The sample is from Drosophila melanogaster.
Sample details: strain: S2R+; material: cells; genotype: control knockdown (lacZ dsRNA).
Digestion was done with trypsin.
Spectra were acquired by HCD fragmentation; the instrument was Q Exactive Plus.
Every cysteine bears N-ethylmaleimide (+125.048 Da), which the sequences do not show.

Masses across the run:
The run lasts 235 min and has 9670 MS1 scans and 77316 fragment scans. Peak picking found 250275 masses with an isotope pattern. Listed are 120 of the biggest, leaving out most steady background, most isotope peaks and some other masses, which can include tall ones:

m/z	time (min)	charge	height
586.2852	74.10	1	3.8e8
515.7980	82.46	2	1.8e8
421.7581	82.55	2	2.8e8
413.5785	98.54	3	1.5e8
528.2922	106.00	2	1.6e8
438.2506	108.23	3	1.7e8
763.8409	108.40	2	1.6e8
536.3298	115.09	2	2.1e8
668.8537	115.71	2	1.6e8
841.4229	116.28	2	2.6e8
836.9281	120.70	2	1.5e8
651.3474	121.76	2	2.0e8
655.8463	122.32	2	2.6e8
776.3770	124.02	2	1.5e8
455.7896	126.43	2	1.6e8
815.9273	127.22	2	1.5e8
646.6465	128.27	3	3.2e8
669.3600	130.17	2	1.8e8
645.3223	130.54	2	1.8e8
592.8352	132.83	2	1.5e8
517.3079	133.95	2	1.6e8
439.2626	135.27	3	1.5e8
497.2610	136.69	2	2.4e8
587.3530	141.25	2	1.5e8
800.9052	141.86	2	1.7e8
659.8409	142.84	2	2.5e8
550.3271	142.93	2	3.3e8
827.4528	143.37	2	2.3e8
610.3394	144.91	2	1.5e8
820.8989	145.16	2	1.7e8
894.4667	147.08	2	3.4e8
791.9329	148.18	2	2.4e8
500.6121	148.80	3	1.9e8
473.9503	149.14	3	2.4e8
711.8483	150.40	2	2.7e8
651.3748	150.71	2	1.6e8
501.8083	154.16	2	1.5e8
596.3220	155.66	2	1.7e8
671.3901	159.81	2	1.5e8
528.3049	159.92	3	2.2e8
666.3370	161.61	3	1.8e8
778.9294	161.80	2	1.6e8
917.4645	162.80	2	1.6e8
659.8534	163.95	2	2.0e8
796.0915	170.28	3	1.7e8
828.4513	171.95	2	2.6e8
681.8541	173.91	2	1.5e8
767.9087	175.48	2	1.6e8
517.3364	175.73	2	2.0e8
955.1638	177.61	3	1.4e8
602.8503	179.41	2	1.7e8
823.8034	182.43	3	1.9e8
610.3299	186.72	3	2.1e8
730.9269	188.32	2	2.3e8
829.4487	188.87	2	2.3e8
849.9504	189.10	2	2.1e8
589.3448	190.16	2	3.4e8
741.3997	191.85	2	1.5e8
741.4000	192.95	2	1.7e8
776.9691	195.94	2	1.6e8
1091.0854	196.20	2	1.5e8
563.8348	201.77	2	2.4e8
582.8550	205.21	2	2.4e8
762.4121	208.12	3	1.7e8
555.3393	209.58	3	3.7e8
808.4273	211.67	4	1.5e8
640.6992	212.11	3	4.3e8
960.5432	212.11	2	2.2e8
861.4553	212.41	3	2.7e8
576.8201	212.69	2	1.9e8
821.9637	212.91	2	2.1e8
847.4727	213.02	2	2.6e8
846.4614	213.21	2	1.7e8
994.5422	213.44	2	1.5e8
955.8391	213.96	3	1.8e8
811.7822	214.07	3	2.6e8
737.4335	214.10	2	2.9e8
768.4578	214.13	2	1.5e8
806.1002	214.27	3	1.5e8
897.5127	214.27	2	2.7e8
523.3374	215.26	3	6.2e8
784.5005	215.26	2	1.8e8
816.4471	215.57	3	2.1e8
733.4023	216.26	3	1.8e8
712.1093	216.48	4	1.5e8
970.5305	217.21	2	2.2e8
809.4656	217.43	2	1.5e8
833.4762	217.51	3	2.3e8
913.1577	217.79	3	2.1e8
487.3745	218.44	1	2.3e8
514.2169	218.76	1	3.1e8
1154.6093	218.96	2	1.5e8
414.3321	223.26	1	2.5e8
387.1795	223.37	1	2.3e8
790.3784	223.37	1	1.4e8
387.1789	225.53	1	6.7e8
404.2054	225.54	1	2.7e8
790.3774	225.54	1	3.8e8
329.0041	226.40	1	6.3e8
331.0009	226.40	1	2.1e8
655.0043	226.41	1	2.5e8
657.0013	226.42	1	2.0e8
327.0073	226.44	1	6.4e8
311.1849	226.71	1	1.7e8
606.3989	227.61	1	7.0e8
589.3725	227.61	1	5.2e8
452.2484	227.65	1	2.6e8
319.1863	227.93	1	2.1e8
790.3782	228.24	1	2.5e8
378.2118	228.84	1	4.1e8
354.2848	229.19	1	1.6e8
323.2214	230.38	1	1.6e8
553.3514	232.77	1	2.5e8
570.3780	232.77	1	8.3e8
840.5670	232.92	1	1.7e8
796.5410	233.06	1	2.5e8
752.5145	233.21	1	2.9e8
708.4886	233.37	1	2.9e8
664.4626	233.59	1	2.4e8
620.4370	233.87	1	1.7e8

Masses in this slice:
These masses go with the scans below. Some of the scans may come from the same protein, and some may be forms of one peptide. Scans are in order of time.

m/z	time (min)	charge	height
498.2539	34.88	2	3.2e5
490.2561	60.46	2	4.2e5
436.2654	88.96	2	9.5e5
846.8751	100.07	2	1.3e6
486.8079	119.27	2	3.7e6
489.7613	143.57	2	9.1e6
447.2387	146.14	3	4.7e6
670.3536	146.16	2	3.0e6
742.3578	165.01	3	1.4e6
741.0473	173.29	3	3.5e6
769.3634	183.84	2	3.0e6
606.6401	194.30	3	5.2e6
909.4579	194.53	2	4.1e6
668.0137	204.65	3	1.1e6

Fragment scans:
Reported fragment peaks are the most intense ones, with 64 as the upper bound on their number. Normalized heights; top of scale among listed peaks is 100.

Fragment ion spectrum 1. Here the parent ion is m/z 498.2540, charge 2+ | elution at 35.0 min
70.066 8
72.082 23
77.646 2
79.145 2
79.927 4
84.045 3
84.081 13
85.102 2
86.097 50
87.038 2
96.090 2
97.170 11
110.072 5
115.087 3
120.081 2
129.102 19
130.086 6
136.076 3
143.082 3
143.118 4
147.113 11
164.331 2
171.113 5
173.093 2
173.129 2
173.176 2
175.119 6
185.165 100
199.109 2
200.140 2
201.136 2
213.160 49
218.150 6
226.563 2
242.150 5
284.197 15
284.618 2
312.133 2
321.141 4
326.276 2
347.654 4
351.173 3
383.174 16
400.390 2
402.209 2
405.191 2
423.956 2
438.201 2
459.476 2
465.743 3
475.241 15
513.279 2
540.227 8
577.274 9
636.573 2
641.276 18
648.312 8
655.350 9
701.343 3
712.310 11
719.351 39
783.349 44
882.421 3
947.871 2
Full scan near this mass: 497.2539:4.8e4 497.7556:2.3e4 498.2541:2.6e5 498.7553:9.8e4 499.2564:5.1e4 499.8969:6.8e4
Marked peaks: 175.119 is y1 +R | 540.227 is y4 +AM(+15.99)M(+15.99) | 641.276 is y5 +T | 321.141 is y5²⁺ | 712.310 is y6 +A | 783.349 is y7 +A | 882.421 is y8 +V | 213.160 is b2 +LV | 284.197 is b3 +A | 405.191 is y3-CH4SO | 577.274 is y5-CH4SO | 312.133 is y5-H2O²⁺ | 648.312 is y6-CH4SO | 347.654 is y6-H2O²⁺ | 719.351 is y7-CH4SO | 383.174 is y7-H2O²⁺ | 185.165 is a2 | 115.087 is internal AA-CO | 143.082 is internal AA | 143.118 is internal VA-CO | 171.113 is internal VA | 173.093 is internal AT | 242.150 is internal VAA | 72.082 is imm. V | 86.097 is imm. L/I
Sequence: LVAATAM(+15.99)M(+15.99)R
Certainty: firm
Alternatives: none found
Source protein: Uncharacterized protein, isoform C (Dmel\CG6454, Q8IMW9)

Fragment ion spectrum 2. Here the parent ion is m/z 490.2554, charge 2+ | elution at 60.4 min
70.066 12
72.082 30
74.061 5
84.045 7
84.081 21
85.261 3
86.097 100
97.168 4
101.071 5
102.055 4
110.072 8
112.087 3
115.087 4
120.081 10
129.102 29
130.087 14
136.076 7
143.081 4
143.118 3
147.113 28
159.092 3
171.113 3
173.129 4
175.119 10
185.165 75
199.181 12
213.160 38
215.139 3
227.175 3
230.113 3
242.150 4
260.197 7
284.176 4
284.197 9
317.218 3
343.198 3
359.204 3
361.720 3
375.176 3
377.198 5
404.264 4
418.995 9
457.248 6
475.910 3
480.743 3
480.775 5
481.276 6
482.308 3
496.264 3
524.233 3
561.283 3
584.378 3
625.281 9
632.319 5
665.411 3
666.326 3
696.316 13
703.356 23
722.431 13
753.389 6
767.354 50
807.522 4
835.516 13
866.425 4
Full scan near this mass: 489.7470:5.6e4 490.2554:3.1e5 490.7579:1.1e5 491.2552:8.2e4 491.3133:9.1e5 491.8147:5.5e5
Compared with scan 1, the neutral mass is about 16.00 Da lighter. The peaks in common include that scan's b2, b3 and y1. Moved by the same mass: scan 1's y4 to 524.233, y5 to 625.281, y6 to 696.316, y7 to 767.354, y8 to 866.425.
Marked peaks: 175.119 is y1 +R | 524.233 is y4 +AM(+15.99)M | 625.281 is y5 +T | 696.316 is y6 +A | 767.354 is y7 +A | 866.425 is y8 +V | 213.160 is b2 +LV | 284.197 is b3 +A | 561.283 is y5-CH4SO | 632.319 is y6-CH4SO | 703.356 is y7-CH4SO | 375.176 is y7-H2O²⁺ | 185.165 is a2 | 115.087 is internal AA-CO | 143.081 is internal AA | 143.118 is internal VA-CO | 171.113 is internal VA | 242.150 is internal VAA | 343.198 is internal VAAT | 72.082 is imm. V | 74.061 is imm. T | 86.097 is imm. L/I | 112.087 is imm. R-NH3
Sequence: LVAATAM(+15.99)MR
Certainty: tentative
Alternatives: LVAATAMM(+15.99)R - tentative
The doubt is over which residue is modified.
Source protein: Uncharacterized protein, isoform C (Dmel\CG6454, Q8IMW9)

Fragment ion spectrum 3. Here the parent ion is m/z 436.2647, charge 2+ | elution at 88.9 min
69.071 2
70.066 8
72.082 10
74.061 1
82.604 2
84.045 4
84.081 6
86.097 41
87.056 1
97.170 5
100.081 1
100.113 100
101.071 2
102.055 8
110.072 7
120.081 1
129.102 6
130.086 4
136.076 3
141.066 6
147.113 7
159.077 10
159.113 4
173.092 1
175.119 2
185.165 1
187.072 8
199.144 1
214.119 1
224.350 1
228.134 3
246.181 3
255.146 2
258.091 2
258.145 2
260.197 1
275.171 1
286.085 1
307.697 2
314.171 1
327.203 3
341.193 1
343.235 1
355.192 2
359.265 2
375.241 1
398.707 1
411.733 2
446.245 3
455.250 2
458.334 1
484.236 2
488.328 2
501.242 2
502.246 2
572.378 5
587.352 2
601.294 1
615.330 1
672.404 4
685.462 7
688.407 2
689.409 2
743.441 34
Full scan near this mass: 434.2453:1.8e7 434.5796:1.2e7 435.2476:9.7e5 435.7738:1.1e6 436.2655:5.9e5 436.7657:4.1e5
Marked peaks: 147.113 is y1 +K | 246.181 is y2 +V | 359.265 is y3 +I | 458.334 is y4 +V | 572.378 is y5 +N | 685.462 is y6 +I | 343.235 is y6²⁺ | 187.072 is b2 +GE | 129.102 is y1-H2O | 130.086 is y1-NH3 | 159.077 is a2 | 327.203 is internal INV | 72.082 is imm. V | 84.045 is imm. E-H2O | 84.081 is imm. K-NH3 | 86.097 is imm. L/I | 87.056 is imm. N | 102.055 is imm. E
Sequence: GEINVIVK
Certainty: firm
Alternatives: none found
Source protein: Uncharacterized protein, isoform C (Dmel\CG6454, Q8IMW9)

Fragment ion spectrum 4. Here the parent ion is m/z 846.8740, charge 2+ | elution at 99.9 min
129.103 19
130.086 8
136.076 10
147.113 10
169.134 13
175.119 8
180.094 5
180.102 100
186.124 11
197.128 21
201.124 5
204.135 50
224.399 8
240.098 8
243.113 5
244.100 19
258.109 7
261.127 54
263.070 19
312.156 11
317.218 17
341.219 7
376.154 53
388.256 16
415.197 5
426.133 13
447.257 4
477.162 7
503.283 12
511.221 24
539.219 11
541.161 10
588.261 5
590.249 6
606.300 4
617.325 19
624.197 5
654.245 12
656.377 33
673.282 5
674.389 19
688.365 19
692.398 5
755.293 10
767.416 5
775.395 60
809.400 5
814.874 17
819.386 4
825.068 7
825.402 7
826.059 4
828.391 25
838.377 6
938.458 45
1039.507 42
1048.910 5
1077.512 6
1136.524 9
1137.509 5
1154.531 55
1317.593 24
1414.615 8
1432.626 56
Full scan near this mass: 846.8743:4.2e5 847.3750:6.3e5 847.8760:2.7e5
Marked peaks: 147.113 is y1 +K | 204.135 is y2 +G | 317.218 is y3 +I | 388.256 is y4 +A | 503.283 is y5 +D | 617.325 is y6 +N | 688.365 is y7 +A | 775.395 is y8 +S | 938.458 is y9 +Y | 1039.507 is y10 +T | 1154.531 is y11 +D | 1317.593 is y12 +Y | 1432.626 is y13 +D | 261.127 is b2 +LM(+15.99) | 376.154 is b3 +D | 539.219 is b4 +Y | 654.245 is b5 +D | 755.293 is b6 +T | 129.103 is y1-H2O | 130.086 is y1-NH3 | 186.124 is y2-H2O | 1136.524 is y11-H2O | 1137.509 is y11-NH3 | 1414.615 is y13-H2O | 197.128 is b2-CH4SO | 243.113 is b2-H2O | 312.156 is b3-CH4SO | 590.249 is b5-CH4SO | 511.221 is a4 | 814.874 is p-CH4SO²⁺ | 263.070 is internal M(+15.99)D | 426.133 is internal M(+15.99)DY | 541.161 is internal M(+15.99)DYD | 136.076 is imm. Y
Sequence: LM(+15.99)DYDTYSANDAIGK
Certainty: firm
Alternatives: none found
Source protein: Uncharacterized protein, isoform C (Dmel\CG6454, Q8IMW9)

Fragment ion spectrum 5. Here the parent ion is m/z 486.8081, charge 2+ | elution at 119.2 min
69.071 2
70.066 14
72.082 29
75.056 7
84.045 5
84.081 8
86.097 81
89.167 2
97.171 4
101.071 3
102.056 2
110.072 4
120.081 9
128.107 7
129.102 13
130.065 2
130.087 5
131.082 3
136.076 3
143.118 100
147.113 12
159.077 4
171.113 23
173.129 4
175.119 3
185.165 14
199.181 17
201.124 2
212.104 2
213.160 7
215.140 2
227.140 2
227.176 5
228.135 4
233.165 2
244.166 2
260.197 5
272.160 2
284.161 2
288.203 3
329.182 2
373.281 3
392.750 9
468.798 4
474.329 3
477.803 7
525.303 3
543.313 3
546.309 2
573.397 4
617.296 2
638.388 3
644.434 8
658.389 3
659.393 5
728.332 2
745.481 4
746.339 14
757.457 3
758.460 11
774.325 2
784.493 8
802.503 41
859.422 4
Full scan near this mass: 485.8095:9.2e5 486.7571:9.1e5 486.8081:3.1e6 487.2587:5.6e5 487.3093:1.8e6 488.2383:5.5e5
Marked peaks: 147.113 is y1 +K | 260.197 is y2 +I | 373.281 is y3 +L | 474.329 is y4 +T | 573.397 is y5 +V | 644.434 is y6 +A | 745.481 is y7 +T | 802.503 is y8 +G | 171.113 is b2 +GI | 228.135 is b3 +G | 329.182 is b4 +T | 129.102 is y1-H2O | 130.087 is y1-NH3 | 784.493 is y8-H2O | 392.750 is y8-H2O²⁺ | 143.118 is a2 | 477.803 is p-H2O²⁺ | 131.082 is internal GT-CO | 159.077 is internal GT | 173.129 is internal VT-CO | 199.181 is internal LI-CO | 201.124 is internal VT | 215.140 is internal TL | 227.176 is internal LI | 272.160 is internal IGT | 72.082 is imm. V | 84.081 is imm. K-NH3 | 86.097 is imm. L/I
Sequence: GIGTAVTLIK
Certainty: firm
Alternatives: none found
Source protein: Uncharacterized protein, isoform C (Dmel\CG6454, Q8IMW9)

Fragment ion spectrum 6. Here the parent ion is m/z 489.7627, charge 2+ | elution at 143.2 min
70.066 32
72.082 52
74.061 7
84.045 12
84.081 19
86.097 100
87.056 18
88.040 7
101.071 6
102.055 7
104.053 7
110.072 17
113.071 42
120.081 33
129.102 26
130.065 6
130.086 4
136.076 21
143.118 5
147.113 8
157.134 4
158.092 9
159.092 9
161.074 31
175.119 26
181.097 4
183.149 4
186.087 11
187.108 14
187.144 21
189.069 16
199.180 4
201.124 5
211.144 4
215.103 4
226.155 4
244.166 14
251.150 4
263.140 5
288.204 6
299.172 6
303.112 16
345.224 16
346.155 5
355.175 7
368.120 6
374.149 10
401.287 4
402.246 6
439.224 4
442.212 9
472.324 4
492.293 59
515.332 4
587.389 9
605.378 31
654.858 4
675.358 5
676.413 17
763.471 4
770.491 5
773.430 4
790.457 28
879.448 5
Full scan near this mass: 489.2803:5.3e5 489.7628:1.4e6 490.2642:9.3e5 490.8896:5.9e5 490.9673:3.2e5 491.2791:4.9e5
Marked peaks: 175.119 is y1 +R | 288.204 is y2 +L | 345.224 is y3 +G | 492.293 is y4 +F | 605.378 is y5 +I | 676.413 is y6 +A | 790.457 is y7 +N | 189.069 is b2 +GM | 303.112 is b3 +N | 374.149 is b4 +A | 158.092 is y1-NH3 | 773.430 is y7-NH3 | 161.074 is a2 | 346.155 is a4 | 186.087 is internal NA | 299.172 is internal NAI | 86.097 is imm. L/I | 87.056 is imm. N | 104.053 is imm. M | 120.081 is imm. F
Sequence: GMNAIFGLR
Certainty: firm
Alternatives: none found
Source protein: Uncharacterized protein, isoform C (Dmel\CG6454, Q8IMW9)

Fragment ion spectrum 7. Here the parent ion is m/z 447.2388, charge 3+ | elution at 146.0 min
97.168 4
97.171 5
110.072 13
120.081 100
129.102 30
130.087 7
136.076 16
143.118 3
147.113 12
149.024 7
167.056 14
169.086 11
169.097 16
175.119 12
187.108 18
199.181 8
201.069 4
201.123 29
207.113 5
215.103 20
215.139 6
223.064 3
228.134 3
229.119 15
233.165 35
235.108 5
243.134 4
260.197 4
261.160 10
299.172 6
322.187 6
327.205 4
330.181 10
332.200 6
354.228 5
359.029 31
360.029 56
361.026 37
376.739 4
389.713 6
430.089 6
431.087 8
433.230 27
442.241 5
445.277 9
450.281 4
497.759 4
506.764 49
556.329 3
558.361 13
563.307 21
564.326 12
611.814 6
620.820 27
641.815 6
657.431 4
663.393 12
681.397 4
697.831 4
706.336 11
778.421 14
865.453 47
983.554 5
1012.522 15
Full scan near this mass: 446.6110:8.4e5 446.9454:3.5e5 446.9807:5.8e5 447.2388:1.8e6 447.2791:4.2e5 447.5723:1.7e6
Marked peaks: 175.119 is y1 +R | 322.187 is y2 +F | 450.281 is y3 +K | 564.326 is y4 +N | 663.393 is y5 +V | 332.200 is y5²⁺ | 778.421 is y6 +D | 389.713 is y6²⁺ | 865.453 is y7 +S | 433.230 is y7²⁺ | 1012.522 is y8 +F | 506.764 is y8²⁺ | 563.307 is y9²⁺ +L | 620.820 is y10²⁺ +D | 215.103 is b2 +VD | 497.759 is y8-H2O²⁺ | 611.814 is y10-H2O²⁺ | 187.108 is a2 | 201.123 is internal DL-CO | 207.113 is internal FS-CO | 229.119 is internal DL | 233.165 is internal LF-CO | 235.108 is internal FS | 261.160 is internal LF | 120.081 is imm. F
Sequence: VDLFSDVNKFR
Certainty: firm
Alternatives: none found
Source protein: Uncharacterized protein, isoform C (Dmel\CG6454, Q8IMW9)

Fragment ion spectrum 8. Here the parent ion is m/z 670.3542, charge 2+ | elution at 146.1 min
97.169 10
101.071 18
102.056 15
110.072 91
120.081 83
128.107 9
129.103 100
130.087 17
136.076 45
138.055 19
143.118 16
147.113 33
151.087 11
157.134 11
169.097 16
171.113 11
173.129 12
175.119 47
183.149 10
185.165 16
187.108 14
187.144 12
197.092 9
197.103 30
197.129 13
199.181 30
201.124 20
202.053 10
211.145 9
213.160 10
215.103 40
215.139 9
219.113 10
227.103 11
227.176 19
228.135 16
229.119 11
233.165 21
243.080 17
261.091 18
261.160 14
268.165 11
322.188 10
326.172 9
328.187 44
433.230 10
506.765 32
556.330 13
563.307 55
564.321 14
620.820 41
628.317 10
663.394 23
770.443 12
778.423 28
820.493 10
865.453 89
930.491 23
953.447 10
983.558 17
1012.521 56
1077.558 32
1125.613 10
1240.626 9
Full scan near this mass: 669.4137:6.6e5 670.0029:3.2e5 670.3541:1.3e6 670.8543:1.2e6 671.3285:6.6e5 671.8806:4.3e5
Same neutral mass as scan 7, in a different charge state and at about the same time. Recurring here: scan 7's y5, y6, y7, y7²⁺, y8, y8²⁺, y9²⁺ and y10²⁺.
Marked peaks: 175.119 is y1 +R | 322.188 is y2 +F | 564.321 is y4 +NK | 663.394 is y5 +V | 778.423 is y6 +D | 865.453 is y7 +S | 433.230 is y7²⁺ | 1012.521 is y8 +F | 506.765 is y8²⁺ | 1125.613 is y9 +L | 563.307 is y9²⁺ | 1240.626 is y10 +D | 620.820 is y10²⁺ | 215.103 is b2 +VD | 328.187 is b3 +L | 197.092 is b2-H2O | 187.108 is a2 | 201.124 is internal DL-CO | 229.119 is internal DL | 233.165 is internal LF-CO | 261.160 is internal LF | 120.081 is imm. F
Sequence: VDLFSDVNKFR
Certainty: firm
Alternatives: none found
Source protein: Uncharacterized protein, isoform C (Dmel\CG6454, Q8IMW9)

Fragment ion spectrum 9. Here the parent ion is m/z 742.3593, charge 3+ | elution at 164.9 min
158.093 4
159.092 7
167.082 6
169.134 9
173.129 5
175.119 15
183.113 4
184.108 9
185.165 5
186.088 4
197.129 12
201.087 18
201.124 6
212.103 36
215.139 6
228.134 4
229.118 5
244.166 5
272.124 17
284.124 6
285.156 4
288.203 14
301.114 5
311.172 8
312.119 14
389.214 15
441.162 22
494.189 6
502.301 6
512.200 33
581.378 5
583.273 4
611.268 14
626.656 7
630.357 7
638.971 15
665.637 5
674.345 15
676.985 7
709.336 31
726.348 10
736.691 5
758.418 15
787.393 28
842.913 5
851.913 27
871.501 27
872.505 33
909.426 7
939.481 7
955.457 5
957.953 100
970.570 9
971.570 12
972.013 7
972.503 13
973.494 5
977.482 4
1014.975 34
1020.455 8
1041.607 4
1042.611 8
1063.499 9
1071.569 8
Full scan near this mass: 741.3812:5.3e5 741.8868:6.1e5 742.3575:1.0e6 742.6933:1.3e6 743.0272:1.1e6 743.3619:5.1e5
Marked peaks: 175.119 is y1 +R | 288.203 is y2 +L | 977.482 is y7 | 674.345 is y10²⁺ +VRD | 787.393 is y12²⁺ +PE | 851.913 is y13²⁺ +E | 909.426 is y14²⁺ +D | 957.953 is y15²⁺ +P | 638.971 is y15³⁺ | 1014.975 is y16²⁺ +N | 676.985 is y16³⁺ | 1063.499 is y17²⁺ +P | 709.336 is y17³⁺ | 197.129 is b2 +VP | 311.172 is b3 +N | 158.093 is y1-NH3 | 842.913 is y13-H2O²⁺ | 169.134 is a2 | 736.691 is p-NH3³⁺ | 159.092 is imm. W
Sequence: VPNPDEPEVRDSWWTELR
Certainty: firm
Alternatives: none found
Source protein: Uncharacterized protein, isoform C (Dmel\CG6454, Q8IMW9)

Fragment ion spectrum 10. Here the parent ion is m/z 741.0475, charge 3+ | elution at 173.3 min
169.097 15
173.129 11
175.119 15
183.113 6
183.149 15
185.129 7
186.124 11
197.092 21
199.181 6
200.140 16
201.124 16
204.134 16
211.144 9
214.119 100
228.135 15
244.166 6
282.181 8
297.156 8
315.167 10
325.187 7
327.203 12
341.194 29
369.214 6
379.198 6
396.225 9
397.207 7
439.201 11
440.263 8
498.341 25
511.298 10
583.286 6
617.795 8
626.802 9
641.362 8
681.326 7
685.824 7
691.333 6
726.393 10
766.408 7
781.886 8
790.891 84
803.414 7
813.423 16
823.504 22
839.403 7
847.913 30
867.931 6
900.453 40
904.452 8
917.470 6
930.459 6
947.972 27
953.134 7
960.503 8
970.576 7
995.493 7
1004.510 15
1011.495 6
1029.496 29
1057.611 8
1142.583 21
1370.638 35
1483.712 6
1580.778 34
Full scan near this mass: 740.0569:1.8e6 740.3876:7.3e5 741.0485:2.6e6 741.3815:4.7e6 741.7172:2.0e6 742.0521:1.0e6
Marked peaks: 204.134 is y2 +GK | 341.194 is y3 +H | 440.263 is y4 +V | 511.298 is y5 +A | 726.393 is y7 +SQ | 813.423 is y8 +S | 900.453 is y9 +S | 1029.496 is y10 +E | 1142.583 is y11 +L | 1370.638 is y12 +C | 685.824 is y12²⁺ | 1483.712 is y13 +L | 1580.778 is y14 +P | 790.891 is y14²⁺ | 847.913 is y15²⁺ +N | 904.452 is y16²⁺ +L | 947.972 is y17²⁺ +S | 1004.510 is y18²⁺ +I | 214.119 is b2 +VN | 327.203 is b3 +I | 641.362 is b6 +SLN | 1011.495 is y10-H2O | 781.886 is y14-H2O²⁺ | 839.403 is y15-NH3²⁺ | 197.092 is b2-NH3 | 396.225 is b4-H2O | 397.207 is b4-NH3 | 186.124 is a2 | 173.129 is internal IS-CO | 183.113 is internal IS-H2O | 183.149 is internal PL-CO | 200.140 is internal NI-CO | 201.124 is internal IS | 211.144 is internal PL | 228.135 is internal NI | 297.156 is internal NIS-H2O | 315.167 is internal NIS | 325.187 is internal LNP | 439.201 is internal PLC | 681.326 is internal PLCLE
Sequence: VNISLNPLCLESSSQAVHGK
Certainty: firm
Alternatives: none found
Source protein: Uncharacterized protein, isoform C (Dmel\CG6454, Q8IMW9)

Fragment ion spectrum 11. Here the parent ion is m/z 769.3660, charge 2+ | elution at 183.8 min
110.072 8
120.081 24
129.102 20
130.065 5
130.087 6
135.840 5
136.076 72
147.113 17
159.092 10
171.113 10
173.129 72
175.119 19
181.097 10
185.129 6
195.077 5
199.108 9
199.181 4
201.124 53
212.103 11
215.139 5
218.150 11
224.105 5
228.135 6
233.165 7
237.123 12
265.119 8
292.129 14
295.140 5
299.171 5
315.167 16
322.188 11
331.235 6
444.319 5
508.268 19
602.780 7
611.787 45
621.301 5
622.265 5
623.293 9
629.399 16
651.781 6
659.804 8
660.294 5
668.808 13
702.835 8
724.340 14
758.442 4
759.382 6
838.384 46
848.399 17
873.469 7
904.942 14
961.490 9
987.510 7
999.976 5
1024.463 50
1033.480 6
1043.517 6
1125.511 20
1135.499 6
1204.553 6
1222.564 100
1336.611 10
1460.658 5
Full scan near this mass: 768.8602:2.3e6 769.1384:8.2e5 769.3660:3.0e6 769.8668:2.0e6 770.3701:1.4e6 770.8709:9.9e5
Marked peaks: 175.119 is y1 +R | 322.188 is y2 +F | 508.268 is y3 +W | 623.293 is y4 +D | 724.340 is y5 +T | 838.384 is y6 +N | 1024.463 is y7 +W | 1125.511 is y8 +T | 1222.564 is y9 +P | 611.787 is y9²⁺ | 1336.611 is y10 +N | 668.808 is y10²⁺ | 201.124 is b2 +SL | 315.167 is b3 +N | 1204.553 is y9-H2O | 602.780 is y9-H2O²⁺ | 659.804 is y10-H2O²⁺ | 660.294 is y10-NH3²⁺ | 173.129 is a2 | 171.113 is internal PT-CO | 181.097 is internal PT-H2O | 199.108 is internal PT | 212.103 is internal NP | 228.135 is internal LN | 120.081 is imm. F | 159.092 is imm. W
Sequence: SLNPTWNTDWFR as its M+1 isotope
Certainty: firm
Alternatives: none found
Source protein: Uncharacterized protein, isoform C (Dmel\CG6454, Q8IMW9)

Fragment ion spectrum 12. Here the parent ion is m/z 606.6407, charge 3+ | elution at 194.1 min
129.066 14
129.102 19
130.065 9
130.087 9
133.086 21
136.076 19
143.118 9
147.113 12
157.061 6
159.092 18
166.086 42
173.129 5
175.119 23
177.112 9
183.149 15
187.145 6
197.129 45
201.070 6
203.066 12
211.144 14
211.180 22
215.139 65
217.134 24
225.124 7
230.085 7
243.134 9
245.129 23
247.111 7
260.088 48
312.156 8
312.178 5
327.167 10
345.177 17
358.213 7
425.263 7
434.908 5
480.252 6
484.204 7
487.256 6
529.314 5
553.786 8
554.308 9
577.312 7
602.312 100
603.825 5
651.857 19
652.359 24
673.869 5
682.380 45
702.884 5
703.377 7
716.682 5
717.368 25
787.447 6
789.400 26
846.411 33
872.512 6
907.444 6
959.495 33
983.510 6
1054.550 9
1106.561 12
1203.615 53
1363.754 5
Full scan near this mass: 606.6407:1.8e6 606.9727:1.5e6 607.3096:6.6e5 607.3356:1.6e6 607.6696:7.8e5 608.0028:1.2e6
Marked peaks: 175.119 is y1 +R | 312.178 is y2 +H | 425.263 is y3 +L | 554.308 is y4 +E | 717.368 is y5 +Y | 846.411 is y6 +E | 959.495 is y7 +L | 480.252 is y7²⁺ | 1106.561 is y8 +F | 553.786 is y8²⁺ | 1203.615 is y9 +P | 602.312 is y9²⁺ | 243.134 is b2 +EI | 225.124 is b2-H2O | 312.156 is b3-H2O | 484.204 is b5-H2O | 215.139 is a2 | 183.149 is internal LP-CO | 203.066 is internal SD | 211.144 is internal LP | 217.134 is internal PF-CO | 245.129 is internal PF | 260.088 is internal SDG | 358.213 is internal LPF | 487.256 is internal PFLE | 136.076 is imm. Y
Sequence: EISDGLPFLEYELHR
Certainty: firm
Alternatives: none found
Source protein: Uncharacterized protein, isoform C (Dmel\CG6454, Q8IMW9)

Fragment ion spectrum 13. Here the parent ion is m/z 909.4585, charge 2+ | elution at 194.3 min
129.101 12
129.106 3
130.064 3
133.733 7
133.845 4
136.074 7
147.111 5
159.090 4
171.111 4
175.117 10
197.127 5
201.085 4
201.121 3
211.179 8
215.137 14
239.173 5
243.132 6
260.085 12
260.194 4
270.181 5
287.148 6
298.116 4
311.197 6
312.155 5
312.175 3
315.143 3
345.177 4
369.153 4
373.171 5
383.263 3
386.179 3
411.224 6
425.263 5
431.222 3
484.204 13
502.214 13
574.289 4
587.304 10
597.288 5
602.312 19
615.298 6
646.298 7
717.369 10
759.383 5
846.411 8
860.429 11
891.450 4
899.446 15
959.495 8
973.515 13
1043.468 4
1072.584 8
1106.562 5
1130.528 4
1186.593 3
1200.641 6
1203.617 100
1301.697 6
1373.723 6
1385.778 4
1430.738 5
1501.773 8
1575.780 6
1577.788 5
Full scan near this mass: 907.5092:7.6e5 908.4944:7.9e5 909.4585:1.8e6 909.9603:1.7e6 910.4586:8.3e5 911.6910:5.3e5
Same neutral mass as scan 12, in a different charge state and at about the same time. The peaks in common include that scan's y2, y3, y5, y6, y7, y8, y9 and y9²⁺.
Marked peaks: 175.117 is y1 +R | 312.175 is y2 +H | 425.263 is y3 +L | 717.369 is y5 +YE | 846.411 is y6 +E | 959.495 is y7 +L | 1106.562 is y8 +F | 1203.617 is y9 +P | 602.312 is y9²⁺ | 1373.723 is y11 +GL | 1575.780 is y13 +SD | 243.132 is b2 +EI | 502.214 is b5 +SDG | 615.298 is b6 +L | 1186.593 is y9-NH3 | 312.155 is b3-H2O | 484.204 is b5-H2O | 597.288 is b6-H2O | 215.137 is a2 | 587.304 is a6 | 171.111 is internal GL | 201.121 is internal IS | 260.085 is internal SDG | 373.171 is internal ISDG | 136.074 is imm. Y
Sequence: EISDGLPFLEYELHR
Certainty: firm
Alternatives: none found
Source protein: Uncharacterized protein, isoform C (Dmel\CG6454, Q8IMW9)
Likely co-fragmented peptide: QWAETQVLTLSGVCR/2 at m/z 908.46, with 315.143 is b2 | 646.298 is y5 | 759.383 is y6 | 860.429 is y7 | 973.515 is y8 | 1072.584 is y9 | 1200.641 is y10 | 1301.697 is y11 | 1430.738 is y12 | 1501.773 is y13

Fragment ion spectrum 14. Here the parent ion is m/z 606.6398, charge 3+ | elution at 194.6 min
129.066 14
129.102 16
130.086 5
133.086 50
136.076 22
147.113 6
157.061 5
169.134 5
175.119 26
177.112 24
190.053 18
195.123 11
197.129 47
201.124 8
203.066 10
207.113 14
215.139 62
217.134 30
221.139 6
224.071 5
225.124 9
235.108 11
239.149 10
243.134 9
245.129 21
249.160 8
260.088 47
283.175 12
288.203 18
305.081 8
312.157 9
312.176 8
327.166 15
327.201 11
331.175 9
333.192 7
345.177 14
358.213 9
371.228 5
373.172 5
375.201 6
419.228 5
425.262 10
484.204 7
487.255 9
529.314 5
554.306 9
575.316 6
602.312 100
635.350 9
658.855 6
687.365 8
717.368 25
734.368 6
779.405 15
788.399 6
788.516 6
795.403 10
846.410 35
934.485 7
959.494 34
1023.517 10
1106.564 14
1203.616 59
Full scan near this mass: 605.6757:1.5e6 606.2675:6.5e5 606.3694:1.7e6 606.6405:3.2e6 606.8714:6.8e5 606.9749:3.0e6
Same precursor as scan 12 and at about the same time. Shared peaks include scan 12's y3, y4, y5, y6, y7, y8, y9 and y9²⁺.
Marked peaks: 175.119 is y1 +R | 312.176 is y2 +H | 425.262 is y3 +L | 554.306 is y4 +E | 717.368 is y5 +Y | 846.410 is y6 +E | 959.494 is y7 +L | 1106.564 is y8 +F | 1203.616 is y9 +P | 602.312 is y9²⁺ | 658.855 is y10²⁺ +L | 687.365 is y11²⁺ +G | 788.399 is y13²⁺ +SD | 243.134 is b2 +EI | 225.124 is b2-H2O | 312.157 is b3-H2O | 484.204 is b5-H2O | 215.139 is a2 | 201.124 is internal IS | 203.066 is internal SD | 217.134 is internal PF-CO | 245.129 is internal PF | 260.088 is internal SDG | 358.213 is internal LPF | 373.172 is internal ISDG | 487.255 is internal PFLE | 136.076 is imm. Y
Sequence: EISDGLPFLEYELHR
Certainty: firm
Alternatives: none found
Source protein: Uncharacterized protein, isoform C (Dmel\CG6454, Q8IMW9)

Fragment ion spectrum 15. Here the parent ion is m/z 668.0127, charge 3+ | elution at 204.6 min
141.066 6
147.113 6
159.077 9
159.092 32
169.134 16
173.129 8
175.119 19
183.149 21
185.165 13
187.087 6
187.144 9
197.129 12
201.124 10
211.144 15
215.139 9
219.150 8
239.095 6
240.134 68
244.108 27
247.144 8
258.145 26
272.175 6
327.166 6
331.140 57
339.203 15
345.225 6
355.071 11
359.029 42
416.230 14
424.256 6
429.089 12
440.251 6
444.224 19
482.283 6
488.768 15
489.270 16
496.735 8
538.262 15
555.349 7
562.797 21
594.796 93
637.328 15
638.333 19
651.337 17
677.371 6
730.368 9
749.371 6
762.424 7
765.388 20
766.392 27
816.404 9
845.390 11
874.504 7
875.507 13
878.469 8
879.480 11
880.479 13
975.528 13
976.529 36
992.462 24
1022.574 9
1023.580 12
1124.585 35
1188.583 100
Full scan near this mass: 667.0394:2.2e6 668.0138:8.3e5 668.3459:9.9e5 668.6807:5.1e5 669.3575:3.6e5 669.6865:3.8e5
Marked peaks: 175.119 is y1 +R | 345.225 is y3 +GI | 482.283 is y4 +H | 730.368 is y6 +TM(+15.99) | 845.390 is y7 +D | 992.462 is y8 +F | 496.735 is y8²⁺ | 1188.583 is y10 +PV | 594.796 is y10²⁺ | 651.337 is y11²⁺ +I | 816.404 is y14²⁺ +SGW | 159.077 is b2 +GT | 258.145 is b3 +V | 1124.585 is y10-CH4SO | 562.797 is y10-CH4SO²⁺ | 141.066 is b2-H2O | 240.134 is b3-H2O | 440.251 is b5-H2O | 331.140 is internal SGW | 444.224 is internal LSGW | 159.092 is imm. W
Sequence: GTVLSGWIPVFDTM(+15.99)HGIR
Certainty: firm
Alternatives: none found
Source protein: Uncharacterized protein, isoform C (Dmel\CG6454, Q8IMW9)

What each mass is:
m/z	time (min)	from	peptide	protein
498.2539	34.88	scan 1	LVAATAM(+15.99)M(+15.99)R	Uncharacterized protein, isoform C (Q8IMW9)
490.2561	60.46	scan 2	LVAATAM(+15.99)MR (site uncertain)	Uncharacterized protein, isoform C (Q8IMW9)
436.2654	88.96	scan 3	GEINVIVK	Uncharacterized protein, isoform C (Q8IMW9)
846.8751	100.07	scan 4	LM(+15.99)DYDTYSANDAIGK	Uncharacterized protein, isoform C (Q8IMW9)
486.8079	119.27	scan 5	GIGTAVTLIK	Uncharacterized protein, isoform C (Q8IMW9)
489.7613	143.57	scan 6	GMNAIFGLR	Uncharacterized protein, isoform C (Q8IMW9)
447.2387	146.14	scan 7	VDLFSDVNKFR	Uncharacterized protein, isoform C (Q8IMW9)
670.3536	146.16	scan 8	VDLFSDVNKFR	Uncharacterized protein, isoform C (Q8IMW9)
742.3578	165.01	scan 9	VPNPDEPEVRDSWWTELR	Uncharacterized protein, isoform C (Q8IMW9)
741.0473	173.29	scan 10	VNISLNPLCLESSSQAVHGK	Uncharacterized protein, isoform C (Q8IMW9)
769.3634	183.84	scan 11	SLNPTWNTDWFR as its M+1 isotope	Uncharacterized protein, isoform C (Q8IMW9)
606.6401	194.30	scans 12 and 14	EISDGLPFLEYELHR	Uncharacterized protein, isoform C (Q8IMW9)
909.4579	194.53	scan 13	EISDGLPFLEYELHR	Uncharacterized protein, isoform C (Q8IMW9)
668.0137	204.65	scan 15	GTVLSGWIPVFDTM(+15.99)HGIR	Uncharacterized protein, isoform C (Q8IMW9)

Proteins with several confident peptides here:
- Scans 1, 2, 3, 4, 5, 6, 7, 8, 9, 10, 11, 12, 13, 14 and 15: 11 peptides of Uncharacterized protein, isoform C (Dmel\CG6454, Q8IMW9). These scans cover residues 46-57, 74-145, 245-254, 823-831, 884-901, 1085-1099 and 1109-1117 of its 1569 residues.